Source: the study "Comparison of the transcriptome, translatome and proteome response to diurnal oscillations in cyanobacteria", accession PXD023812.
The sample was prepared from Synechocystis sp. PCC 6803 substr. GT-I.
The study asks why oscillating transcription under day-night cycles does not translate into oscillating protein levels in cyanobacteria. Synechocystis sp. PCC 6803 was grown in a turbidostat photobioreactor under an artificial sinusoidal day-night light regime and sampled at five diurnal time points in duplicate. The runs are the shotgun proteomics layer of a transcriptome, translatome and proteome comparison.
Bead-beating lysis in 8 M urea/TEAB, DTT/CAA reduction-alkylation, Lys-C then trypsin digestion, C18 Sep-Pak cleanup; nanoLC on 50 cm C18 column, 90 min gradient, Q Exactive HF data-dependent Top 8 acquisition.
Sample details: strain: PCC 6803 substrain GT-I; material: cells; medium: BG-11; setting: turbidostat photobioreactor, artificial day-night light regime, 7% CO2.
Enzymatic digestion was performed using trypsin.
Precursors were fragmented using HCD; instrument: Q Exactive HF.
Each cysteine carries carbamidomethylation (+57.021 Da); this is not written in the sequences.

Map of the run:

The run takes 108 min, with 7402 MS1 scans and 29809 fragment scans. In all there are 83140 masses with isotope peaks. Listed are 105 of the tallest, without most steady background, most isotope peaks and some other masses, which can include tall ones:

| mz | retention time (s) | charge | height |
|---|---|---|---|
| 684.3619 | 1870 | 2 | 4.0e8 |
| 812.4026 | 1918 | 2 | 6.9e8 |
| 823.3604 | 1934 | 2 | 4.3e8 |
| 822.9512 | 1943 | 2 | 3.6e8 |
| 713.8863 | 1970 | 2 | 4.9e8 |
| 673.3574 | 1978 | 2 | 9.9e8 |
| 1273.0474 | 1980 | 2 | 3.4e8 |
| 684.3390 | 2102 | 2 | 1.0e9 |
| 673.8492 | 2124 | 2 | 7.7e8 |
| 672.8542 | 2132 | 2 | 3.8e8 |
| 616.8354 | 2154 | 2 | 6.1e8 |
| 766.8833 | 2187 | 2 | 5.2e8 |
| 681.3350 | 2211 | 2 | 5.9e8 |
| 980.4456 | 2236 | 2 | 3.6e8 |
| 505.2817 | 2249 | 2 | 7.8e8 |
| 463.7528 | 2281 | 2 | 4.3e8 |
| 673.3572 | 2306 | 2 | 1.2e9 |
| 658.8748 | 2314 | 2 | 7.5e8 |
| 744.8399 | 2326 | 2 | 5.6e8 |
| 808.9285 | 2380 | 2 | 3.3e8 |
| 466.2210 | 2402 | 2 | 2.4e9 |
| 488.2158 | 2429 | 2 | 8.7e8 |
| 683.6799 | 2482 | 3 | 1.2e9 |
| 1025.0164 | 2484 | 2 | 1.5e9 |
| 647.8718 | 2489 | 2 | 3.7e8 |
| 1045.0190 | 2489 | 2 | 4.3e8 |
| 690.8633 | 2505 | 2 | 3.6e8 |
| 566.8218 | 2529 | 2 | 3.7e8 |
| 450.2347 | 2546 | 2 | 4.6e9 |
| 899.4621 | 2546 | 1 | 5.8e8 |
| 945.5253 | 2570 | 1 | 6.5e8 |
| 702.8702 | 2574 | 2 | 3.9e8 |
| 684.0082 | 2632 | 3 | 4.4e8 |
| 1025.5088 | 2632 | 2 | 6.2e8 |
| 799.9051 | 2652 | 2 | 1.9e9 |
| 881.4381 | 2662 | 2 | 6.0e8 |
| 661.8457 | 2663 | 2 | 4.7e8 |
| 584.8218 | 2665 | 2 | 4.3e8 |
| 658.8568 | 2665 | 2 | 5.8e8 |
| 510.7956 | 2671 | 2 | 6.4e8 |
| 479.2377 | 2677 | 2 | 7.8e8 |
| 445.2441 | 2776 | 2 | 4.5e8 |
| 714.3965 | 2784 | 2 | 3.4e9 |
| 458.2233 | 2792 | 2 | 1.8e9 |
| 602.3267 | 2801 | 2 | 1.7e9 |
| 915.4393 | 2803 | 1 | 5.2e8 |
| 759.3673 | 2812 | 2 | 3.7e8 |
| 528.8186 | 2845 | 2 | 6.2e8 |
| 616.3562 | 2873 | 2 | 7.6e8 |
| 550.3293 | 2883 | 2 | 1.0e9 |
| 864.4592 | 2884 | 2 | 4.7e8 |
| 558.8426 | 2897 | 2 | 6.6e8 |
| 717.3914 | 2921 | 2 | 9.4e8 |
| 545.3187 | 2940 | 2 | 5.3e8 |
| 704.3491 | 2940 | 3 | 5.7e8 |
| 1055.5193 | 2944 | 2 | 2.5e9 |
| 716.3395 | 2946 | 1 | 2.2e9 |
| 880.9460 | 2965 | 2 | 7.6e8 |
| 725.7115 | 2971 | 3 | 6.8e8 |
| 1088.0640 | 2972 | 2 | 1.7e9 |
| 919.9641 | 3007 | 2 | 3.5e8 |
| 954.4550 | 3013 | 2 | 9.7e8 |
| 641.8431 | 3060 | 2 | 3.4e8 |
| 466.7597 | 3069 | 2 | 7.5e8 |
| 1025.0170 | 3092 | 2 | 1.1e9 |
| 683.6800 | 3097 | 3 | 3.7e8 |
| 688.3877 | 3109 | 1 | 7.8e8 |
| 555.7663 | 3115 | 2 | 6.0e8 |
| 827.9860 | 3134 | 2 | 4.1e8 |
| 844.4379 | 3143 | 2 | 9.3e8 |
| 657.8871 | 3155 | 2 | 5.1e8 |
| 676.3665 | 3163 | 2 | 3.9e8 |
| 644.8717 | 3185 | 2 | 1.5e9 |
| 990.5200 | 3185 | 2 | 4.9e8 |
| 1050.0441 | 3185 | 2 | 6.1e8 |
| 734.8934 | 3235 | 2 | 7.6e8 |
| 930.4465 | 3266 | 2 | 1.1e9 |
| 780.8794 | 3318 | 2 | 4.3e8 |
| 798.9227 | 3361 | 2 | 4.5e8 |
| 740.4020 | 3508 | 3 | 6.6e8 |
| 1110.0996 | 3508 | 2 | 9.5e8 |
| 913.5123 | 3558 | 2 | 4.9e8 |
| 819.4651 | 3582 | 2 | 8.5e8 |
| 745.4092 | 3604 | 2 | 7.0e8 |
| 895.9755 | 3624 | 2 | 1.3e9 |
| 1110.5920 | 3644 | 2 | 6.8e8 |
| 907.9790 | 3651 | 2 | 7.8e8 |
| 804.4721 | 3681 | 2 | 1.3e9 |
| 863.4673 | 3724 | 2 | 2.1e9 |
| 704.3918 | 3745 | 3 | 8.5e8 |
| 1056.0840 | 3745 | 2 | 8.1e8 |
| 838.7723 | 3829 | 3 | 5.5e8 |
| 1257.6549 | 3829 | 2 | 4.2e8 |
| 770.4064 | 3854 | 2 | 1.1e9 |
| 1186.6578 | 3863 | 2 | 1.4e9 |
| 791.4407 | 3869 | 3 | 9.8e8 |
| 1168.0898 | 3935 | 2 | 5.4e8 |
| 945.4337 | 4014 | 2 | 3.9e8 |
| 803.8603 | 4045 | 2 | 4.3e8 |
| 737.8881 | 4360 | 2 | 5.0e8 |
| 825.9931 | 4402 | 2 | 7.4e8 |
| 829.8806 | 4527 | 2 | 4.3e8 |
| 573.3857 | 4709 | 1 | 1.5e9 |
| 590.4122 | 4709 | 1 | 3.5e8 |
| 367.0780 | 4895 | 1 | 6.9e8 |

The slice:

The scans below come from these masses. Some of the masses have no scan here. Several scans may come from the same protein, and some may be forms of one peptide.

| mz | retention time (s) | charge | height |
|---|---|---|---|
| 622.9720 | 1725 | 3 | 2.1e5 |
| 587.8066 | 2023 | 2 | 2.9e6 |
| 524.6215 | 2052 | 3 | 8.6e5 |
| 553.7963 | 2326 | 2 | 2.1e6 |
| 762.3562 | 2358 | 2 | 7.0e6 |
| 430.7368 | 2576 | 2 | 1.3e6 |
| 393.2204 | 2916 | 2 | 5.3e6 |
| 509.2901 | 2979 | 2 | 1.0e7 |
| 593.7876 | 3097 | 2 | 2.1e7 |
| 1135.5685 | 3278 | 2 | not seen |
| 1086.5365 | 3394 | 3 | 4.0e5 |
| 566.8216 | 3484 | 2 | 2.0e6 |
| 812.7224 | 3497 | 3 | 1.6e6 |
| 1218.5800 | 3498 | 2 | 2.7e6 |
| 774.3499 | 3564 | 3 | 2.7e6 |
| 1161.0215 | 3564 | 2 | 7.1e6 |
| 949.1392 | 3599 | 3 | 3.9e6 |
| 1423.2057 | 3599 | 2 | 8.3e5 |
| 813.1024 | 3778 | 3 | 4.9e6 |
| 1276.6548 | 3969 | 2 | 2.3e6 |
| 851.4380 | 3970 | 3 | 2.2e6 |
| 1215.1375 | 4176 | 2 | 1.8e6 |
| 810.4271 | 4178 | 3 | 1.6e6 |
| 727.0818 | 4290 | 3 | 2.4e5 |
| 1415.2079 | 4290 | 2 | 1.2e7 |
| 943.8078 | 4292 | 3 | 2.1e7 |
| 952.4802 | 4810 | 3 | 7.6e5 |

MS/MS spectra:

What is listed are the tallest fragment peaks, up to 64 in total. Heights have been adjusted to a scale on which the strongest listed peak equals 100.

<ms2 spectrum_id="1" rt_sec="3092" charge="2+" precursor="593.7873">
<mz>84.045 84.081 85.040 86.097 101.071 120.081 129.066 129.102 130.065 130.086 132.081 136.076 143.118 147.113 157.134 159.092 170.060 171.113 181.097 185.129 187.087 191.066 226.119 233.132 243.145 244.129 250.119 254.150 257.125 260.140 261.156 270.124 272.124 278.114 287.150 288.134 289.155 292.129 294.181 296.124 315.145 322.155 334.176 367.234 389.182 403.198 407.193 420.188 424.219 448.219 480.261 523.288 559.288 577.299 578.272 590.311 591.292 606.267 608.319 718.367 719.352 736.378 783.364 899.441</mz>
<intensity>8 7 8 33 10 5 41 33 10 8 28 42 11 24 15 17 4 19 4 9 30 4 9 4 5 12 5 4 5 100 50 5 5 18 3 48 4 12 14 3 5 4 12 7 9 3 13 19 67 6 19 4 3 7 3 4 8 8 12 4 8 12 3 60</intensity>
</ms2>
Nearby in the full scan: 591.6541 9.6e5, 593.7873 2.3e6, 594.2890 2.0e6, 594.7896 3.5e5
Annotated peaks: 84.045 = immonium Q-NH3, 84.081 = immonium K-NH3, 101.071 = immonium Q, 120.081 = immonium F, 129.102 = y1-H2O, 130.086 = y1-NH3, 136.076 = immonium Y, 147.113 = y1, 159.092 = immonium W, 260.140 = a2, 270.124 = b2-H2O, 288.134 = b2, 294.181 = y2, 420.188 = int. YQQ, 480.261 = y3, 590.311 = y4-H2O, 591.292 = y4-NH3, 606.267 = int. WYQQ, 608.319 = y4, 719.352 = y5-NH3, 736.378 = y5, 899.441 = y6
Call: TWYQQWFK [confident, 99%]
Protein: Sll0788 protein (sll0788, Q55943)

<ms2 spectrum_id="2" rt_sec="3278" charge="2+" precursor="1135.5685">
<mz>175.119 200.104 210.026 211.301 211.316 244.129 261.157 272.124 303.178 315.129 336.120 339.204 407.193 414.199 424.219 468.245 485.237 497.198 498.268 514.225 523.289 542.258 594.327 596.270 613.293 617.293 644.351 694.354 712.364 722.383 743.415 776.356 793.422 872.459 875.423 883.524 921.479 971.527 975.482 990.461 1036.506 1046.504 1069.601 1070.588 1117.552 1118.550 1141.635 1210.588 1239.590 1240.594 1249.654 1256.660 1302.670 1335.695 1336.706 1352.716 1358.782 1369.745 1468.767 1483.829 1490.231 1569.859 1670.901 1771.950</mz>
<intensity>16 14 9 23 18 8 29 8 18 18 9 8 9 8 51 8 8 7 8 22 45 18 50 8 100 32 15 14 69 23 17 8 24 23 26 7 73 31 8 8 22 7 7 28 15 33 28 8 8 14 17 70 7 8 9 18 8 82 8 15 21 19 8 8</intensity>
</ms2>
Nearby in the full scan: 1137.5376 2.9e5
Annotated peaks: 175.119 = y1, 303.178 = y2, 336.120 = b3, 644.351 = y5, 743.415 = y6, 872.459 = y7, 971.527 = y8, 1070.588 = y9, 1141.635 = y10, 1256.660 = y11, 1352.716 = y12-NH3, 1369.745 = y12, 1569.859 = y14, 1670.901 = y15, 1771.950 = y16
Call: DYGYTTSILN[+0.9840]AVVEVNQVQR [confident, 99%]
Protein: UDP-glucose 6-dehydrogenase (slr1299, P72834)

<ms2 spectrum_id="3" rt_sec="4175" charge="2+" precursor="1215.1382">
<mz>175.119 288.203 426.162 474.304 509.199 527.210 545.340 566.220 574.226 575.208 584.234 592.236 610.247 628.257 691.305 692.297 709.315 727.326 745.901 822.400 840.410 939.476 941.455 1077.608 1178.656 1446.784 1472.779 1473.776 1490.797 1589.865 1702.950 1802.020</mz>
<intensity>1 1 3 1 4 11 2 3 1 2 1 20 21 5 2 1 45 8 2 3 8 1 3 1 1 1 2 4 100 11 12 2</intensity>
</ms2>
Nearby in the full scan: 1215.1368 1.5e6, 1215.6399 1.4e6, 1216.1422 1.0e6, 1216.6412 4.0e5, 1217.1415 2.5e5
Annotated peaks: 175.119 = y1, 288.203 = y2, 426.162 = b4, 474.304 = y4, 509.199 = b5-H2O, 527.210 = b5, 545.340 = y5, 610.247 = b6-H2O, 628.257 = b6, 709.315 = b7-H2O, 727.326 = b7, 745.901 = y14(2+), 822.400 = b8-H2O, 840.410 = b8, 939.476 = b9, 1077.608 = y10, 1178.656 = y11, 1472.779 = y14-H2O, 1473.776 = y14-NH3, 1490.797 = y14, 1589.865 = y15, 1702.950 = y16, 1802.020 = y17
Call: [-17.0265]-QAENTTVLVPTNTNFATVASVLR [confident, 99%]
Protein: 3-amino-5-hydroxybenzoic acid synthase (slr1140, P73264)

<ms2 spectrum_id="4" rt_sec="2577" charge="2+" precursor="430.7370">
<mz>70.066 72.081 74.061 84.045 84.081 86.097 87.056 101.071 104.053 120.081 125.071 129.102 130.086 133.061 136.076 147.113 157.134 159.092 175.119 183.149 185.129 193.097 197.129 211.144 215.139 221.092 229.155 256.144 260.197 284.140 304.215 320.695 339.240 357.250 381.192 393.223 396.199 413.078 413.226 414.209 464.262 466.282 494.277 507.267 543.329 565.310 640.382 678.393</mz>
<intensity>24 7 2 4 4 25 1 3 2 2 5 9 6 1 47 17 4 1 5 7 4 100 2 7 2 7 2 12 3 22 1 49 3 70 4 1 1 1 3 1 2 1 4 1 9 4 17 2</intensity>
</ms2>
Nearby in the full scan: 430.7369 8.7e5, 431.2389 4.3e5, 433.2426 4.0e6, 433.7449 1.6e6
Annotated peaks: 70.066 = immonium P, 84.081 = immonium K-NH3, 86.097 = immonium L/I, 129.102 = y1-H2O, 130.086 = y1-NH3, 136.076 = immonium Y, 147.113 = y1, 159.092 = immonium W, 183.149 = int. PL-CO, 193.097 = a2, 211.144 = int. PL, 221.092 = b2, 256.144 = int. PW-CO, 260.197 = y2, 284.140 = int. PW, 320.695 = y5(2+), 339.240 = y3-H2O, 357.250 = y3, 381.192 = int. PWP, 494.277 = int. PWPL, 543.329 = y4, 640.382 = y5
Call: GYPWPLK [confident, 99%]
Protein: histidine kinase (slr0484, Q55177)

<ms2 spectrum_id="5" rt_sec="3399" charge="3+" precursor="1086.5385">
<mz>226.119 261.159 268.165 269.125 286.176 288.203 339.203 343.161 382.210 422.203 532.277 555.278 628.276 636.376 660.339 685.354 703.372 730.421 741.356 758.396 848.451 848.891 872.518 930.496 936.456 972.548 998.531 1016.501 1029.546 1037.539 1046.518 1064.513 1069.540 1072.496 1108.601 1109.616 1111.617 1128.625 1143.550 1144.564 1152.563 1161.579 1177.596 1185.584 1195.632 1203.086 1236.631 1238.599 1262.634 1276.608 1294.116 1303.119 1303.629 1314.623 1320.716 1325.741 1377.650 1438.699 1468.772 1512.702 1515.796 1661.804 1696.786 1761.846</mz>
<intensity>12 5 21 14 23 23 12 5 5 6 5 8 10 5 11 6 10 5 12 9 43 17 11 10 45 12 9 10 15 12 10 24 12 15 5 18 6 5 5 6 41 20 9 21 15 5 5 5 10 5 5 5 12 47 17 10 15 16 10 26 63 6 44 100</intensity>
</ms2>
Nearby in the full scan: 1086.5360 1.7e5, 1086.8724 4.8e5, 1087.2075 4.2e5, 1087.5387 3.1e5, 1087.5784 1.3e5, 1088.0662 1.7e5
Annotated peaks: 268.165 = y4(2+), 269.125 = b3, 382.210 = b4, 422.203 = b5-NH3, 555.278 = int. PDTQI, 636.376 = y5, 703.372 = y12-NH3(2+), 848.451 = y7, 1046.518 = y19(2+), 1108.601 = y9, 1143.550 = y21-H2O(2+), 1152.563 = y21(2+), 1195.632 = y10, 1203.086 = y22(2+), 1238.599 = y23(2+), 1294.116 = y24-H2O(2+), 1303.119 = y24(2+), 1303.629 = y24(2+) iso1, 1438.699 = y27(2+)
Call: GNPIGTLEATPN[+0.9840]EGHSTGTQVSFLPDTQIFK [probable, 85%]
Protein: DNA gyrase subunit B (gyrB, P77966)

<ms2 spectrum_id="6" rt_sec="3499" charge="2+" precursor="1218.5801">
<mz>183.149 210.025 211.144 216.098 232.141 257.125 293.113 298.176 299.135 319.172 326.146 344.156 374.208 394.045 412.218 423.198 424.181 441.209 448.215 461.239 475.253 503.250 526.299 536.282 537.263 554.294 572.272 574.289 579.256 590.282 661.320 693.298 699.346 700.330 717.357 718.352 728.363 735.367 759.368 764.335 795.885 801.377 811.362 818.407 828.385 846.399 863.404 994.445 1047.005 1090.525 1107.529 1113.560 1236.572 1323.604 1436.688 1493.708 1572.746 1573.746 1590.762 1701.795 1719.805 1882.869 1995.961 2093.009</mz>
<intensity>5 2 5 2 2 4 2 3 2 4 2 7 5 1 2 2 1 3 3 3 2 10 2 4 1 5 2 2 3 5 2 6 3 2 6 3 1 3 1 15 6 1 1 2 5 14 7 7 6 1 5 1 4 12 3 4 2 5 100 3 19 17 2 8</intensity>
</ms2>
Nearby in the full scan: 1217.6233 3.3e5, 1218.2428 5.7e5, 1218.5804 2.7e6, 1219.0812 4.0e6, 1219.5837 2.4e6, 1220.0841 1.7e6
Annotated peaks: 183.149 = int. PI-CO, 211.144 = int. PI, 216.098 = int. QS, 232.141 = y2, 257.125 = b3, 293.113 = int. YE, 298.176 = int. SPI, 319.172 = y3, 326.146 = b4-H2O, 344.156 = b4, 374.208 = int. PIY, 423.198 = b5-H2O, 424.181 = b5-NH3, 441.209 = b5, 448.215 = y4, 461.239 = int. SPIY, 503.250 = int. PIYE, 526.299 = a6, 536.282 = b6-H2O, 537.263 = b6-NH3, 554.294 = b6, 579.256 = y5, 693.298 = y6, 699.346 = b7-H2O, 700.330 = b7-NH3, 717.357 = b7, 764.335 = y7, 795.885 = y15(2+), 818.407 = a8, 828.385 = b8-H2O, 846.399 = b8, 863.404 = y8, 994.445 = y9, 1047.005 = y19(2+), 1090.525 = y20(2+), 1107.529 = y10, 1113.560 = b11, 1236.572 = y11, 1323.604 = y12, 1436.688 = y13, 1493.708 = y14, 1572.746 = y15-H2O, 1573.746 = b15, 1590.762 = y15, 1701.795 = y16-H2O, 1719.805 = y16, 1882.869 = y17, 1995.961 = y18, 2093.009 = y19
Call: AGQSPIYEPGLSELMVANMESGR [confident, 99%]
Protein: UDP-glucose 6-dehydrogenase (slr1299, P72834)

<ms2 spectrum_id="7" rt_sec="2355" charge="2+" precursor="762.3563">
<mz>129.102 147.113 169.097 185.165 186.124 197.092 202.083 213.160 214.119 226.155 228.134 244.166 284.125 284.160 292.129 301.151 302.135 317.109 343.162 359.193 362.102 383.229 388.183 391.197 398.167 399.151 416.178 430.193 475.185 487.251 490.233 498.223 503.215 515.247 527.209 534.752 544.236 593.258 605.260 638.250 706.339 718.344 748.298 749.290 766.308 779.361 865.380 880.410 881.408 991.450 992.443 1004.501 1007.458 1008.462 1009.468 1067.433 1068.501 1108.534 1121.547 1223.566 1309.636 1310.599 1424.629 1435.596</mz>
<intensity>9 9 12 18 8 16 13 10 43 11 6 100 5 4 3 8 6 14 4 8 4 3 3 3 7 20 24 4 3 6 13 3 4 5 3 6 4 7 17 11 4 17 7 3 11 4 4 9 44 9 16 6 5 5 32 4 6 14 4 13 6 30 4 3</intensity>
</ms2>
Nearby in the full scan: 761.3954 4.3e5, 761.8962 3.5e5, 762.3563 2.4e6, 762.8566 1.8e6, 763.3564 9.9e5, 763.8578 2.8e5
Annotated peaks: 129.102 = y1-H2O, 147.113 = y1, 186.124 = a2, 197.092 = b2-NH3, 202.083 = int. NS, 214.119 = b2, 226.155 = y2-H2O, 228.134 = int. VQ, 244.166 = y2, 284.125 = b3-NH3, 292.129 = int. QY, 301.151 = b3, 302.135 = int. SDV, 317.109 = int. NSD, 343.162 = int. DVQ, 359.193 = y3, 362.102 = int. DMD, 388.183 = a4, 391.197 = int. VQY, 398.167 = b4-H2O, 399.151 = b4-NH3, 416.178 = b4, 430.193 = int. SDVQ, 475.185 = int. LDMD, 487.251 = a5, 490.233 = y4, 498.223 = b5-NH3, 515.247 = b5, 605.260 = y5, 718.344 = y6, 881.408 = y7, 991.450 = y8-H2O, 992.443 = y8-NH3, 1009.468 = y8, 1108.534 = y9, 1223.566 = y10, 1310.599 = y11, 1424.629 = y12
Call: VNSDVQYLDMDPK [confident, 99%]
Protein: 3-amino-5-hydroxybenzoic acid synthase (slr1140, P73264)

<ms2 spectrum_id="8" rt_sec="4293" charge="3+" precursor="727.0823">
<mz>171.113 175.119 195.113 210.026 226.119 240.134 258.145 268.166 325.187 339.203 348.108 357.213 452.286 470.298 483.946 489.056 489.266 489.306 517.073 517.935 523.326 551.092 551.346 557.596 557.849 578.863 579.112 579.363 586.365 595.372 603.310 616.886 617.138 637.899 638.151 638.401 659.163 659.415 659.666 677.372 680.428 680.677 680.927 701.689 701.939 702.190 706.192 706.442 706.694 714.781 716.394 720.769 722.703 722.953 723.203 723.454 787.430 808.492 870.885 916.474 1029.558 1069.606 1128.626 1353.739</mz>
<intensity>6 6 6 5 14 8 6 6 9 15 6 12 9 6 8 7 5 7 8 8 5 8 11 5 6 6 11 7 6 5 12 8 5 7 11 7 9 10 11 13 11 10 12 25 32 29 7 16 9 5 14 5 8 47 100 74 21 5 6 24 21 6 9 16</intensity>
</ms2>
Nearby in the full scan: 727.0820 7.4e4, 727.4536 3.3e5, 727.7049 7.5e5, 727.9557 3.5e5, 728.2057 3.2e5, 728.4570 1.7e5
Annotated peaks: 171.113 = b2, 240.134 = b3-H2O, 258.145 = b3, 325.187 = int. PQV, 339.203 = b4-H2O, 357.213 = b4, 452.286 = b5-H2O, 470.298 = b5, 489.266 = y4, 603.310 = y5, 677.372 = y12(2+), 716.394 = y6, 787.430 = y7, 808.492 = b9-H2O, 916.474 = y8, 1029.558 = y9, 1128.626 = y10, 1353.739 = y12
Call: GISVLLTAAPQVLEALNDQVK [confident, 99%]
Protein: Sll1971 protein (sll1971, P73369)

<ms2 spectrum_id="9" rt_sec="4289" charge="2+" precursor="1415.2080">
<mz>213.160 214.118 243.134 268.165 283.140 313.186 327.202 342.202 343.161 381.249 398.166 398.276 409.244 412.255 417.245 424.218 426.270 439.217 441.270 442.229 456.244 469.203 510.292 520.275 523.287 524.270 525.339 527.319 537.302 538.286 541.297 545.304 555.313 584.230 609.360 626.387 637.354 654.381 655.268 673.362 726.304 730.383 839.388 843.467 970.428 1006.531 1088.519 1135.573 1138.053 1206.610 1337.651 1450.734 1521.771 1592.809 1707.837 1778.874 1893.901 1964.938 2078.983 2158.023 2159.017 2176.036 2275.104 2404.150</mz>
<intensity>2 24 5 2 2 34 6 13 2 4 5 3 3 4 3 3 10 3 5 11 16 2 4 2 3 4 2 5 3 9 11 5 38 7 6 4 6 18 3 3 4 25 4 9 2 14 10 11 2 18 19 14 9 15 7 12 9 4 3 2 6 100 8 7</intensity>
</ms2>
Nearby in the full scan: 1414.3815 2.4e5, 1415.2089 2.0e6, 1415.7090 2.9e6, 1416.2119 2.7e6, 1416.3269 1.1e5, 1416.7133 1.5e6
Annotated peaks: 213.160 = int. VI, 214.118 = b2, 243.134 = int. IE, 283.140 = int. PNA, 313.186 = b3, 327.202 = int. NVI, 342.202 = int. VIE, 398.166 = int. PNAD, 398.276 = a4, 409.244 = b4-NH3, 417.245 = y3, 426.270 = b4, 441.270 = int. VIEV, 456.244 = int. NVIE, 469.203 = int. PNADA, 527.319 = a5, 537.302 = b5-H2O, 538.286 = b5-NH3, 545.304 = y4, 555.313 = b5, 584.230 = int. PNADAD, 626.387 = a6, 637.354 = b6-NH3, 654.381 = b6, 673.362 = y5, 730.383 = y6, 843.467 = y7, 1006.531 = y8, 1088.519 = y20(2+), 1135.573 = y9, 1138.053 = y21(2+), 1206.610 = y10, 1337.651 = y11, 1450.734 = y12, 1521.771 = y13, 1592.809 = y14, 1707.837 = y15, 1778.874 = y16, 1893.901 = y17, 1964.938 = y18, 2078.983 = y19, 2158.023 = y20-H2O, 2159.017 = y20-NH3, 2176.036 = y20, 2275.104 = y21, 2404.150 = y22
Call: VNVIEVPNADADAALMAEYIGQQLER [confident, 99%]
Protein: Small ribosomal subunit protein uS3 (rpsC, P73314)

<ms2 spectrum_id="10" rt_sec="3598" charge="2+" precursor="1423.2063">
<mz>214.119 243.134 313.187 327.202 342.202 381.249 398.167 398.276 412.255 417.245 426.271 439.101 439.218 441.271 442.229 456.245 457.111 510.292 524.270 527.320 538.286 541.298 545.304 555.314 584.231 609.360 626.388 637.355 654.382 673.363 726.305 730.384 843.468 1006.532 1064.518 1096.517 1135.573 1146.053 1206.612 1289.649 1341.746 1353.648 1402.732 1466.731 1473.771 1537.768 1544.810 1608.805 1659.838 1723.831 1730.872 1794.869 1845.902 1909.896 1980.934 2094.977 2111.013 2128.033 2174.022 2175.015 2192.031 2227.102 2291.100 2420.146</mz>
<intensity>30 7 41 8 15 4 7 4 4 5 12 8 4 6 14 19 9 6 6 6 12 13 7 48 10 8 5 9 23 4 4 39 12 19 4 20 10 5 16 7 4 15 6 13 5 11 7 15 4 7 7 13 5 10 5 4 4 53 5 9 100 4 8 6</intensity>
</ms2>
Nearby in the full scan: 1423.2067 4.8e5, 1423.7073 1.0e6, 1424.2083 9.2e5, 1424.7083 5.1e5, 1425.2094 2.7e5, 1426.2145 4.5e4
Compared with scan 9, the neutral mass is about 16.00 Da heavier. Shared peaks include that scan's y3, y4, y5, y6, y7, y8, y9 and y10. Shifted by that mass: scan 9's y11 to 1353.648, y12 to 1466.731, y13 to 1537.768, y14 to 1608.805, y15 to 1723.831.
Annotated peaks: 214.119 = b2, 243.134 = int. IE, 313.187 = b3, 327.202 = int. NVI, 342.202 = int. VIE, 398.167 = int. PNAD, 398.276 = a4, 417.245 = y3, 426.271 = b4, 441.271 = int. VIEV, 456.245 = int. NVIE, 527.320 = a5, 538.286 = b5-NH3, 545.304 = y4, 555.314 = b5, 584.231 = int. PNADAD, 626.388 = a6, 637.355 = b6-NH3, 654.382 = b6, 673.363 = y5, 730.384 = y6, 843.468 = y7, 1006.532 = y8, 1064.518 = y20-CH4SO(2+), 1096.517 = y20(2+), 1135.573 = y9, 1146.053 = y21(2+), 1206.612 = y10, 1289.649 = y11-CH4SO, 1353.648 = y11, 1402.732 = y12-CH4SO, 1466.731 = y12, 1473.771 = y13-CH4SO, 1537.768 = y13, 1544.810 = y14-CH4SO, 1608.805 = y14, 1659.838 = y15-CH4SO, 1723.831 = y15, 1730.872 = y16-CH4SO, 1794.869 = y16, 1845.902 = y17-CH4SO, 1909.896 = y17, 1980.934 = y18, 2094.977 = y19, 2128.033 = y20-CH4SO, 2174.022 = y20-H2O, 2175.015 = y20-NH3, 2192.031 = y20, 2227.102 = y21-CH4SO, 2291.100 = y21, 2420.146 = y22
Call: VNVIEVPNADADAALM[+15.9949]AEYIGQQLER [confident, 99%]
Protein: Small ribosomal subunit protein uS3 (rpsC, P73314)

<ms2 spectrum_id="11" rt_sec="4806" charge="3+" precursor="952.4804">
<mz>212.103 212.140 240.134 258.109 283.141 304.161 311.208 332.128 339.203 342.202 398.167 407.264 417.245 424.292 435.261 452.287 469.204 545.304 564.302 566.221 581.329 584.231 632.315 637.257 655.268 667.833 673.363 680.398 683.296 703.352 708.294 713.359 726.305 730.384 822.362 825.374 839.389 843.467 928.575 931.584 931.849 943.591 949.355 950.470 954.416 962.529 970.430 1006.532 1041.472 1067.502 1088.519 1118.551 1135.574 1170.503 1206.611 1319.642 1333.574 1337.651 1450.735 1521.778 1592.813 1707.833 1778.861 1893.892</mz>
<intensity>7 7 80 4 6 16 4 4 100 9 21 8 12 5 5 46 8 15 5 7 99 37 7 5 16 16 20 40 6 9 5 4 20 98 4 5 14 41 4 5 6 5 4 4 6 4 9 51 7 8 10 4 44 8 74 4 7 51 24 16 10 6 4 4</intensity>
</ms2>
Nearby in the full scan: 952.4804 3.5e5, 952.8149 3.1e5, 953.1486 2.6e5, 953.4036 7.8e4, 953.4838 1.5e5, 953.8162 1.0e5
Relative to scan 9, this peptide measures about 26.02 Da heavier. Shared peaks include scan 9's y11, y12, y13, y14, y15, y16, y17 and y20(2+). Shifted by that mass: that scan's b2 to 240.134, b3 to 339.203, b4 to 452.287, b5 to 581.329, b6 to 680.398.
Annotated peaks: 212.103 = int. PN, 212.140 = a2, 240.134 = b2, 258.109 = int. ADA, 283.141 = int. PNA, 304.161 = y2, 311.208 = a3, 332.128 = int. MAE, 339.203 = b3, 342.202 = int. VIE, 398.167 = int. PNAD, 417.245 = y3, 424.292 = a4, 435.261 = b4-NH3, 452.287 = b4, 469.204 = int. PNADA, 545.304 = y4, 564.302 = b5-NH3, 581.329 = b5, 584.231 = int. PNADAD, 673.363 = y5, 680.398 = b6, 713.359 = y6-NH3, 730.384 = y6, 843.467 = y7, 962.529 = b9, 1006.532 = y8, 1088.519 = y20(2+), 1118.551 = y9-NH3, 1135.574 = y9, 1206.611 = y10, 1319.642 = y11-H2O, 1337.651 = y11, 1450.735 = y12, 1521.778 = y13, 1592.813 = y14, 1707.833 = y15, 1778.861 = y16, 1893.892 = y17
Call: [+26.0157]-VNVIEVPNADADAALMAEYIGQQLER [probable, 90%]
Protein: Small ribosomal subunit protein uS3 (rpsC, P73314)

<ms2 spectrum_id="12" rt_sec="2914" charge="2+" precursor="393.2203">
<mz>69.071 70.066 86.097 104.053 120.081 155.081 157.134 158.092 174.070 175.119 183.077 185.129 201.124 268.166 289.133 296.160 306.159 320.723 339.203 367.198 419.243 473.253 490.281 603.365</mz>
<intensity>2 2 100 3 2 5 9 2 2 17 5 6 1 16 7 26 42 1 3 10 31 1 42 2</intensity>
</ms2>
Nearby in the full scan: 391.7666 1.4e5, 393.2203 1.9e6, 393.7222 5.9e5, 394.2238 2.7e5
Annotated peaks: 86.097 = immonium L/I, 104.053 = immonium M, 155.081 = a2, 157.134 = int. AL-CO, 158.092 = y1-NH3, 175.119 = y1, 183.077 = b2, 185.129 = int. AL, 268.166 = a3, 289.133 = y2-NH3, 296.160 = b3, 306.159 = y2, 339.203 = a4, 367.198 = b4, 419.243 = y3, 473.253 = y4-NH3, 490.281 = y4, 603.365 = y5
Call: [-17.0265]-QALALMR [possible, 55%]; [-17.0265]-QAIAIMR [possible, 45%]
Mass alone cannot separate the I and L versions.
Protein: UDP-glucose 6-dehydrogenase (slr1299, P72834)

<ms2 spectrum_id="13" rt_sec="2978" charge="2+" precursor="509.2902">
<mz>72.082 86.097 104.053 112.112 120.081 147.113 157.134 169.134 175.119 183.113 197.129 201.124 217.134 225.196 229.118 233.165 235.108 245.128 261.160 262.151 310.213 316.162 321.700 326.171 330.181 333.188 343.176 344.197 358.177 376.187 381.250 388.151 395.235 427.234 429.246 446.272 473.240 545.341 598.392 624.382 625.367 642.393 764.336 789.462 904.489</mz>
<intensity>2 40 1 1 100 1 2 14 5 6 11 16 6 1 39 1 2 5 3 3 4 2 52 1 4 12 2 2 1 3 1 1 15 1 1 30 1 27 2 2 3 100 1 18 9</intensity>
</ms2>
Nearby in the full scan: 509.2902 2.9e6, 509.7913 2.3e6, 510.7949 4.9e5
Annotated peaks: 72.082 = immonium V, 86.097 = immonium L/I, 120.081 = immonium F, 169.134 = int. PV-CO, 175.119 = y1, 197.129 = int. PV, 201.124 = a2, 217.134 = int. FP-CO, 229.118 = b2, 245.128 = int. FP, 262.151 = y2, 310.213 = int. PVL, 316.162 = y3-NH3, 321.700 = y6(2+), 333.188 = y3, 344.197 = int. FPV, 358.177 = b3-H2O, 376.187 = b3, 381.250 = int. PVLA, 395.235 = y7(2+), 429.246 = y4-NH3, 446.272 = y4, 473.240 = b4, 545.341 = y5, 624.382 = y6-H2O, 625.367 = y6-NH3, 642.393 = y6, 789.462 = y7, 904.489 = y8
Call: LDFPVLASR [confident, 99%]
Protein: UDP-glucose 6-dehydrogenase (slr1299, P72834)

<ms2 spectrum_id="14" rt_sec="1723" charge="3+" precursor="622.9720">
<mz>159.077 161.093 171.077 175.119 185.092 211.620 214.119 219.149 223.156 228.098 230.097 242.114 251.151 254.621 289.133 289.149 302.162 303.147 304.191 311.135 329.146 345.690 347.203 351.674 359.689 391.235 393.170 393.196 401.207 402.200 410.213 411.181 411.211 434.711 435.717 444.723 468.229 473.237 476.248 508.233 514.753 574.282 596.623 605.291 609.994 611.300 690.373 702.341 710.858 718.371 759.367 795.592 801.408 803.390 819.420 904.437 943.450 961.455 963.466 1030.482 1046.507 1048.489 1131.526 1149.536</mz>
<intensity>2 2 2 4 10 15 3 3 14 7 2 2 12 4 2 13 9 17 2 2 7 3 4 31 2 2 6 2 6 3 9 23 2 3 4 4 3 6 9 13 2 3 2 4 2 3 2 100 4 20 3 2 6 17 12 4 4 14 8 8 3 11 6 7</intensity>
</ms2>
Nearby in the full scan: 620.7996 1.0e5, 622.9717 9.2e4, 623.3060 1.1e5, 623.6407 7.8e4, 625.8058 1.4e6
Annotated peaks: 159.077 = int. GT, 175.119 = y1, 223.156 = a2, 251.151 = b2, 254.621 = b4(2+), 303.147 = b5(2+), 347.203 = y3, 351.674 = y6(2+), 359.689 = b6(2+), 393.170 = b3-H2O, 393.196 = y7-H2O(2+), 401.207 = b7-H2O(2+), 402.200 = y7(2+), 410.213 = b7(2+), 411.181 = b3, 444.723 = b8-H2O(2+), 468.229 = int. ICPP, 473.237 = b9-H2O(2+), 476.248 = y4, 508.233 = b4, 574.282 = b11-H2O(2+), 605.291 = b5, 690.373 = a6, 702.341 = y6, 718.371 = b6, 801.408 = b7-H2O, 803.390 = y7, 819.420 = b7, 904.437 = y8, 943.450 = y9-H2O, 961.455 = y9, 963.466 = b9, 1030.482 = y10-H2O, 1046.507 = b10-H2O, 1048.489 = y10, 1131.526 = y11-H2O, 1149.536 = y11
Call: HICPPLTSGTTPEEATR [confident, 99%]
Protein: 3-amino-5-hydroxybenzoic acid synthase (slr1140, P73264)

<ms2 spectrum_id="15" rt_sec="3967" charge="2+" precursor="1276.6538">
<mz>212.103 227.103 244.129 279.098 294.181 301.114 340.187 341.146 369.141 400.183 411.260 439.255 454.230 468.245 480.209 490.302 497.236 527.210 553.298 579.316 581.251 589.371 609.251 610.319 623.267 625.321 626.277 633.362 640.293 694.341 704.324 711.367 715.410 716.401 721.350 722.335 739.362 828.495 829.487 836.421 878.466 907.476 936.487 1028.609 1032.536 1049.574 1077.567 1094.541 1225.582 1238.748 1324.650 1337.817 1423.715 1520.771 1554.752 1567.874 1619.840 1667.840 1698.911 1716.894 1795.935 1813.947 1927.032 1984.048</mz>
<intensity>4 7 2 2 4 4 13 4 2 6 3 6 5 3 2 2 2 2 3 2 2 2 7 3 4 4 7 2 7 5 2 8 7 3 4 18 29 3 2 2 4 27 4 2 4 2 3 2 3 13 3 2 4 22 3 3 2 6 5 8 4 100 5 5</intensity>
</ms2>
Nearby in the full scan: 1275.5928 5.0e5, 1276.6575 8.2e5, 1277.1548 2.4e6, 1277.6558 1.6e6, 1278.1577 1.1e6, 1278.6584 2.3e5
Annotated peaks: 212.103 = int. NP, 227.103 = int. PE, 294.181 = int. PPV, 301.114 = int. GEN, 340.187 = int. PEL, 341.146 = int. ENP, 400.183 = b4, 454.230 = int. NPEL, 480.209 = b5-NH3, 490.302 = int. PPVPV, 497.236 = b5, 589.371 = int. PPVPVV, 609.251 = b6-NH3, 626.277 = b6, 633.362 = int. PELPPV, 711.367 = a7, 721.350 = b7-H2O, 722.335 = b7-NH3, 739.362 = b7, 836.421 = b8, 878.466 = y8, 907.476 = y17(2+), 1032.536 = b10, 1094.541 = y10, 1225.582 = y11, 1324.650 = y12, 1423.715 = y13, 1520.771 = y14, 1619.840 = y15, 1716.894 = y16, 1795.935 = y17-H2O, 1813.947 = y17, 1927.032 = y18
Call: VGENPELPPVPVVMTDLSSAEMIK [confident, 99%]
Protein: UDP-glucose 6-dehydrogenase (slr1299, P72834)
Probably co-isolated: ALGQTVGEVMNDVPISILPTQTLR, charge 2, m/z 1276.69; its peaks: 715.410 = y6, 828.495 = y7, 1028.609 = y9, 1238.748 = y11, 1337.817 = y12

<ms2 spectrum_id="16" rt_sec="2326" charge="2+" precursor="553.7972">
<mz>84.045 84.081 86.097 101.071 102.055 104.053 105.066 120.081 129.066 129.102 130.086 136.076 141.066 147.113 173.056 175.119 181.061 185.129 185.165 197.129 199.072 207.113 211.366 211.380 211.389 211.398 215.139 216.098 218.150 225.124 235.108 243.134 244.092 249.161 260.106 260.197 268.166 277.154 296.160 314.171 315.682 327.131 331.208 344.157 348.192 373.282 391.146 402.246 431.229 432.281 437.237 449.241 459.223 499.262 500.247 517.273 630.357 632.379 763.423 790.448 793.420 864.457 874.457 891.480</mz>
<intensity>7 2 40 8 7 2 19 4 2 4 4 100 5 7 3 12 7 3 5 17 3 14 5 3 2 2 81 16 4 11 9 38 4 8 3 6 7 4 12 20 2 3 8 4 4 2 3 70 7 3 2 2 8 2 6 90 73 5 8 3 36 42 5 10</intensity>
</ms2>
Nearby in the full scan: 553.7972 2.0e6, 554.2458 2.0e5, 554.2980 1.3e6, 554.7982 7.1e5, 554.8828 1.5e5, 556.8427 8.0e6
Annotated peaks: 84.045 = immonium E-H2O, 86.097 = immonium L/I, 101.071 = int. AG-CO, 102.055 = a1, 129.066 = int. AG, 136.076 = immonium Y, 175.119 = y1, 185.129 = int. LA, 207.113 = int. AY-CO, 215.139 = a2, 225.124 = b2-H2O, 235.108 = int. AY, 243.134 = b2, 244.092 = int. N[+0.9840]AG, 249.161 = int. YL-CO, 277.154 = int. YL, 296.160 = b3-H2O, 314.171 = b3, 315.682 = y6(2+), 331.208 = y3, 348.192 = int. LAY, 402.246 = y4, 459.223 = b4-H2O, 500.247 = y5-NH3, 517.273 = y5, 630.357 = y6, 793.420 = y7, 864.457 = y8
Call: ELAYLN[+0.9840]AGVR [confident, 99%]
Protein: DNA gyrase subunit B (gyrB, P77966)

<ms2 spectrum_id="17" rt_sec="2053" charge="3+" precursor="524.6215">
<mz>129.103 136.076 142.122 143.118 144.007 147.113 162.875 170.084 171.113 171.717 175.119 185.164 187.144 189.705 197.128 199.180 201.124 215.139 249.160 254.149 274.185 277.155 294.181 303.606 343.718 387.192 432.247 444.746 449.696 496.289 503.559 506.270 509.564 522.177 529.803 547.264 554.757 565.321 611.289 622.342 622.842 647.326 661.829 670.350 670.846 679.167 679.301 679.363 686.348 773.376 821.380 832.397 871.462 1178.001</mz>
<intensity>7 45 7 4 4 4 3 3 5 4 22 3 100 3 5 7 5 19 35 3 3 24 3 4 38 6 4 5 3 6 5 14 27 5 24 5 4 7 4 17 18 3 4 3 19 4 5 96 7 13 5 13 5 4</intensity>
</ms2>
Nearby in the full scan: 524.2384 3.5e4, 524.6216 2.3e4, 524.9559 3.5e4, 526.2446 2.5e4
Annotated peaks: 143.118 = int. GI-CO, 171.113 = int. GI, 175.119 = y1, 187.144 = a2, 197.128 = b2-H2O, 201.124 = int. IS, 215.139 = b2, 343.718 = y5(2+), 444.746 = y7(2+), 529.803 = y9(2+), 565.321 = y10(2+), 622.342 = y11(2+), 622.842 = y11(2+) iso1, 670.846 = y12-NH3(2+), 679.363 = y12(2+), 871.462 = y7-NH3
Call: TLNNAGISDIRIER [confident, 99%]
Protein: Small ribosomal subunit protein uS3 (rpsC, P73314)

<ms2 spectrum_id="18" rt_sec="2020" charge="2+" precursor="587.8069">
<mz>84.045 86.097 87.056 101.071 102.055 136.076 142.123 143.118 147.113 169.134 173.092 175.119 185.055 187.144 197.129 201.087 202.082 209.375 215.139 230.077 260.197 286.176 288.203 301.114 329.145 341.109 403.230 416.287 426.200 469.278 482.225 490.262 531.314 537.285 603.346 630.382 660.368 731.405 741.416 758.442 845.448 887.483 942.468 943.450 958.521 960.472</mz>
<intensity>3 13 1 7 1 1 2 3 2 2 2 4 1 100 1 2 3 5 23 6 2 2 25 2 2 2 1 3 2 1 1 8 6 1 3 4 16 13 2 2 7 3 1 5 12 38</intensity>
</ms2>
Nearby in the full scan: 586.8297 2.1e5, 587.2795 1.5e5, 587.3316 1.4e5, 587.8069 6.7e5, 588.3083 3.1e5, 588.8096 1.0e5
Annotated peaks: 86.097 = immonium L/I, 87.056 = immonium N, 175.119 = y1, 187.144 = a2, 197.129 = b2-H2O, 202.082 = int. N[+0.9840]N-CO, 215.139 = b2, 230.077 = int. N[+0.9840]N, 288.203 = y2, 301.114 = int. N[+0.9840]NA, 403.230 = y3, 426.200 = b4-H2O, 490.262 = y4, 537.285 = y10(2+), 603.346 = y5, 660.368 = y6, 731.405 = y7, 845.448 = y8, 942.468 = y9-H2O, 943.450 = y9-NH3, 960.472 = y9
Call: TLN[+0.9840]NAGISDIR [confident, 98%]
Protein: Small ribosomal subunit protein uS3 (rpsC, P73314)

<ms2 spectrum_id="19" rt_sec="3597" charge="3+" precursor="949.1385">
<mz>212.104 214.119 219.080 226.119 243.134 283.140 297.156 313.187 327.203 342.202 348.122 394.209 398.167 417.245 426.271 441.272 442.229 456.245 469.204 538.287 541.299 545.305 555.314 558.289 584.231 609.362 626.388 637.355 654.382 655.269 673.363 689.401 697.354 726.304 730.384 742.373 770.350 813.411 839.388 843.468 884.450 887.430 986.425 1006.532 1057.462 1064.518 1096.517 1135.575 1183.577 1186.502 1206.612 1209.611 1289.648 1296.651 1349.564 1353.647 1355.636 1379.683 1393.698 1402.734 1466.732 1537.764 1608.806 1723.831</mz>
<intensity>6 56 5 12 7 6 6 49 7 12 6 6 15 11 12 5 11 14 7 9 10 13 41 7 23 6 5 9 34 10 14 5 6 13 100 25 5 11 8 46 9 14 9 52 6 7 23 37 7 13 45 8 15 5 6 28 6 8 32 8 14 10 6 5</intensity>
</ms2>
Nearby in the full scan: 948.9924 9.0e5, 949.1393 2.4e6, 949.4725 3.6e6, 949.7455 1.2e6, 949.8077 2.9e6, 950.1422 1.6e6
The same neutral mass as scan 10, at another charge and at about the same time. Shared peaks include that scan's y9, y10, y11, y12, y13, y14, y15 and y20(2+).
Annotated peaks: 212.104 = int. PN, 214.119 = b2, 219.080 = int. M[+15.9949]A, 243.134 = int. IE, 283.140 = int. PNA, 313.187 = b3, 327.203 = int. NVI, 342.202 = int. VIE, 348.122 = int. M[+15.9949]AE, 398.167 = int. PNAD, 417.245 = y3, 426.271 = b4, 441.272 = int. VIEV, 456.245 = int. NVIE, 469.204 = int. PNADA, 538.287 = b5-NH3, 545.305 = y4, 555.314 = b5, 584.231 = int. PNADAD, 626.388 = a6, 637.355 = b6-NH3, 654.382 = b6, 673.363 = y5, 730.384 = y6, 843.468 = y7, 1006.532 = y8, 1064.518 = y20-CH4SO(2+), 1096.517 = y20(2+), 1135.575 = y9, 1206.612 = y10, 1289.648 = y11-CH4SO, 1353.647 = y11, 1379.683 = b14, 1402.734 = y12-CH4SO, 1466.732 = y12, 1537.764 = y13, 1608.806 = y14, 1723.831 = y15
Call: VNVIEVPNADADAALM[+15.9949]AEYIGQQLER [confident, 99%]
Protein: Small ribosomal subunit protein uS3 (rpsC, P73314)

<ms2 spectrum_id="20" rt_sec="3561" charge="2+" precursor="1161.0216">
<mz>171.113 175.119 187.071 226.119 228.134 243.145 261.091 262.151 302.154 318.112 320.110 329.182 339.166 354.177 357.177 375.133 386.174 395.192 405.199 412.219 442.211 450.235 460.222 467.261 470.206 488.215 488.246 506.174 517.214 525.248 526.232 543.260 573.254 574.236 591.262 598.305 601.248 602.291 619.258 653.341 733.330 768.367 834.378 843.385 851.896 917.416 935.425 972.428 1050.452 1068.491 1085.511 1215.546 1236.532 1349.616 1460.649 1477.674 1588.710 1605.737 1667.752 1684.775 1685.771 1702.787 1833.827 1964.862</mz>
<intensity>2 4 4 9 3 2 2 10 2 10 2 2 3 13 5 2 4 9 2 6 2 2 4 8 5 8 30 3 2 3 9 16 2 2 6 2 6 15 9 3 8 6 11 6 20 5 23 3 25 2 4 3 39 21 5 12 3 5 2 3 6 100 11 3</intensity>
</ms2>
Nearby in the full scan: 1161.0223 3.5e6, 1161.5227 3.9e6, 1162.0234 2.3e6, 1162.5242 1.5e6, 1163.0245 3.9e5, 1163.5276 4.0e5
Annotated peaks: 171.113 = b2, 175.119 = y1, 187.071 = int. GE, 226.119 = int. PQ, 228.134 = b3, 261.091 = int. EM, 262.151 = y2, 318.112 = int. GEM, 329.182 = a4, 339.166 = b4-H2O, 354.177 = int. PQQ, 357.177 = b4, 460.222 = a5, 467.261 = int. PQQL, 470.206 = b5-H2O, 488.215 = b5, 488.246 = y4, 543.260 = int. QLWD, 591.262 = a6, 601.248 = b6-H2O, 602.291 = y5, 619.258 = b6, 653.341 = int. PQQLW, 733.330 = y6, 768.367 = int. PQQLWD, 834.378 = y7, 843.385 = y14-NH3(2+), 851.896 = y14(2+), 917.416 = y15(2+), 935.425 = y8, 972.428 = b9, 1050.452 = y9, 1068.491 = b10-NH3, 1085.511 = b10, 1236.532 = y10, 1349.616 = y11, 1460.649 = y12-NH3, 1477.674 = y12, 1588.710 = b14, 1605.737 = y13, 1684.775 = y14-H2O, 1685.771 = y14-NH3, 1702.787 = y14, 1964.862 = y16
Call: GLGEMMPQQLWDTTMNPESR [confident, 99%]
Protein: DNA gyrase subunit B (gyrB, P77966)

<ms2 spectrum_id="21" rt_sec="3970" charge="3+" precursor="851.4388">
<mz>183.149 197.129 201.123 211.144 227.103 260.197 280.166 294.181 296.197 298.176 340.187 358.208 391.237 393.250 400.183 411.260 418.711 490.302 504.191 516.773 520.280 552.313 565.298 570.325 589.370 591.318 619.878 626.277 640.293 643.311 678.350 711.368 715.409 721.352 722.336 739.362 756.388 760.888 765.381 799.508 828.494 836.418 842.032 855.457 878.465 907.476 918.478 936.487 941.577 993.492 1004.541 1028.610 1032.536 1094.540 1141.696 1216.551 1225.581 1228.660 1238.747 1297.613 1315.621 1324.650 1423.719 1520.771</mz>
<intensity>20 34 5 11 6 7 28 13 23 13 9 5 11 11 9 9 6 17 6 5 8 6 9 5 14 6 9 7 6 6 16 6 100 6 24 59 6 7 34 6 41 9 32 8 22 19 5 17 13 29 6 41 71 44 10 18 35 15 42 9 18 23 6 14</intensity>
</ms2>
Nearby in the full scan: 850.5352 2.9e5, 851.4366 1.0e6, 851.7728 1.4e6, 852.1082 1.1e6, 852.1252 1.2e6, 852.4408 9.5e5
The same neutral mass as scan 15, in a different charge state and at about the same time. Shared peaks include that scan's b10, y8, y10, y11, y12, y13, y14 and y17(2+).
Annotated peaks: 183.149 = int. LP-CO, 197.129 = int. PV, 201.123 = int. LS, 211.144 = int. LP, 227.103 = int. PE, 260.197 = y2, 294.181 = int. PPV, 296.197 = int. VPV, 340.187 = int. PEL, 391.237 = y3, 393.250 = int. PVPV, 400.183 = b4, 490.302 = int. PPVPV, 520.280 = y4, 589.370 = int. PPVPVV, 591.318 = y5, 626.277 = b6, 643.311 = int. PVVMTD, 678.350 = y6, 711.368 = a7, 721.352 = b7-H2O, 722.336 = b7-NH3, 739.362 = b7, 760.888 = y14(2+), 765.381 = y7, 836.418 = b8, 878.465 = y8, 907.476 = y17(2+), 993.492 = y9, 1004.541 = a10, 1032.536 = b10, 1094.540 = y10, 1225.581 = y11, 1228.660 = b12, 1324.650 = y12, 1423.719 = y13, 1520.771 = y14
Call: VGENPELPPVPVVMTDLSSAEMIK [confident, 99%]
Protein: UDP-glucose 6-dehydrogenase (slr1299, P72834)

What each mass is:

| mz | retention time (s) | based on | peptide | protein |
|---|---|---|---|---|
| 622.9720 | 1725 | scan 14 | HICPPLTSGTTPEEATR | 3-amino-5-hydroxybenzoic acid synthase (P73264) |
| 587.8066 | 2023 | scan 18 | TLN[+0.9840]NAGISDIR | rpsC |
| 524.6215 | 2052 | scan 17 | TLNNAGISDIRIER | rpsC |
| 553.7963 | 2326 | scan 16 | ELAYLN[+0.9840]AGVR | gyrB |
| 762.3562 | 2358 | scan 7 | VNSDVQYLDMDPK | 3-amino-5-hydroxybenzoic acid synthase (P73264) |
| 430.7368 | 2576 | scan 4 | GYPWPLK | histidine kinase (Q55177) |
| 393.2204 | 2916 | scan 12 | [-17.0265]-QALALMR (I or L uncertain) | UDP-glucose 6-dehydrogenase (P72834) |
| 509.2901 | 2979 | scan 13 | LDFPVLASR | UDP-glucose 6-dehydrogenase (P72834) |
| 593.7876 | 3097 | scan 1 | TWYQQWFK | Sll0788 protein (Q55943) |
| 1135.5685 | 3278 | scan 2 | DYGYTTSILN[+0.9840]AVVEVNQVQR | UDP-glucose 6-dehydrogenase (P72834) |
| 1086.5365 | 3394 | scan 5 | GNPIGTLEATPN[+0.9840]EGHSTGTQVSFLPDTQIFK | gyrB |
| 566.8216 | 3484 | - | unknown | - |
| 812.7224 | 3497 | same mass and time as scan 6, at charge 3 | AGQSPIYEPGLSELMVANMESGR | UDP-glucose 6-dehydrogenase (P72834) |
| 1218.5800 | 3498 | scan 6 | AGQSPIYEPGLSELMVANMESGR | UDP-glucose 6-dehydrogenase (P72834) |
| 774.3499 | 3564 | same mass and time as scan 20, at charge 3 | GLGEMMPQQLWDTTMNPESR | gyrB |
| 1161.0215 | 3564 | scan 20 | GLGEMMPQQLWDTTMNPESR | gyrB |
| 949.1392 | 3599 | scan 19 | VNVIEVPNADADAALM[+15.9949]AEYIGQQLER | rpsC |
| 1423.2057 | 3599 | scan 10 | VNVIEVPNADADAALM[+15.9949]AEYIGQQLER | rpsC |
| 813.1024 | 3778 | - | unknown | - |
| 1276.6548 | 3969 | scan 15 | VGENPELPPVPVVMTDLSSAEMIK | UDP-glucose 6-dehydrogenase (P72834) |
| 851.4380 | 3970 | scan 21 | VGENPELPPVPVVMTDLSSAEMIK | UDP-glucose 6-dehydrogenase (P72834) |
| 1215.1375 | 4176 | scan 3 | [-17.0265]-QAENTTVLVPTNTNFATVASVLR | 3-amino-5-hydroxybenzoic acid synthase (P73264) |
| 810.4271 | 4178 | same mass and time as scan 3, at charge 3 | [-17.0265]-QAENTTVLVPTNTNFATVASVLR | 3-amino-5-hydroxybenzoic acid synthase (P73264) |
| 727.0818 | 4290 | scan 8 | GISVLLTAAPQVLEALNDQVK | Sll1971 protein (P73369) |
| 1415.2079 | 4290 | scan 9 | VNVIEVPNADADAALMAEYIGQQLER | rpsC |
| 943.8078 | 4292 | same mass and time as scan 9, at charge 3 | VNVIEVPNADADAALMAEYIGQQLER | rpsC |
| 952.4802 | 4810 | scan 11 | [+26.0157]-VNVIEVPNADADAALMAEYIGQQLER | rpsC |

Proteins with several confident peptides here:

- Scans 2, 6, 12, 13, 15 and 21: 5 peptides of UDP-glucose 6-dehydrogenase (slr1299, P72834). These scans cover residues 41-63, 186-192, 203-226, 296-315 and 414-422 of its 453 residues.
- Scans 3, 7 and 14: 3 peptides of 3-amino-5-hydroxybenzoic acid synthase (slr1140, P73264). These scans cover residues 73-108 and 351-367 of its 378 residues.
- Scans 5, 16 and 20: 3 peptides of DNA gyrase subunit B (gyrB, P77966). These scans cover residues 150-180, 196-205 and 1013-1032 of its 1078 residues.
- Scans 9, 10, 11, 17, 18 and 19: 3 peptides of Small ribosomal subunit protein uS3 (rpsC, P73314). These scans cover residues 46-59 and 103-128 of its 240 residues.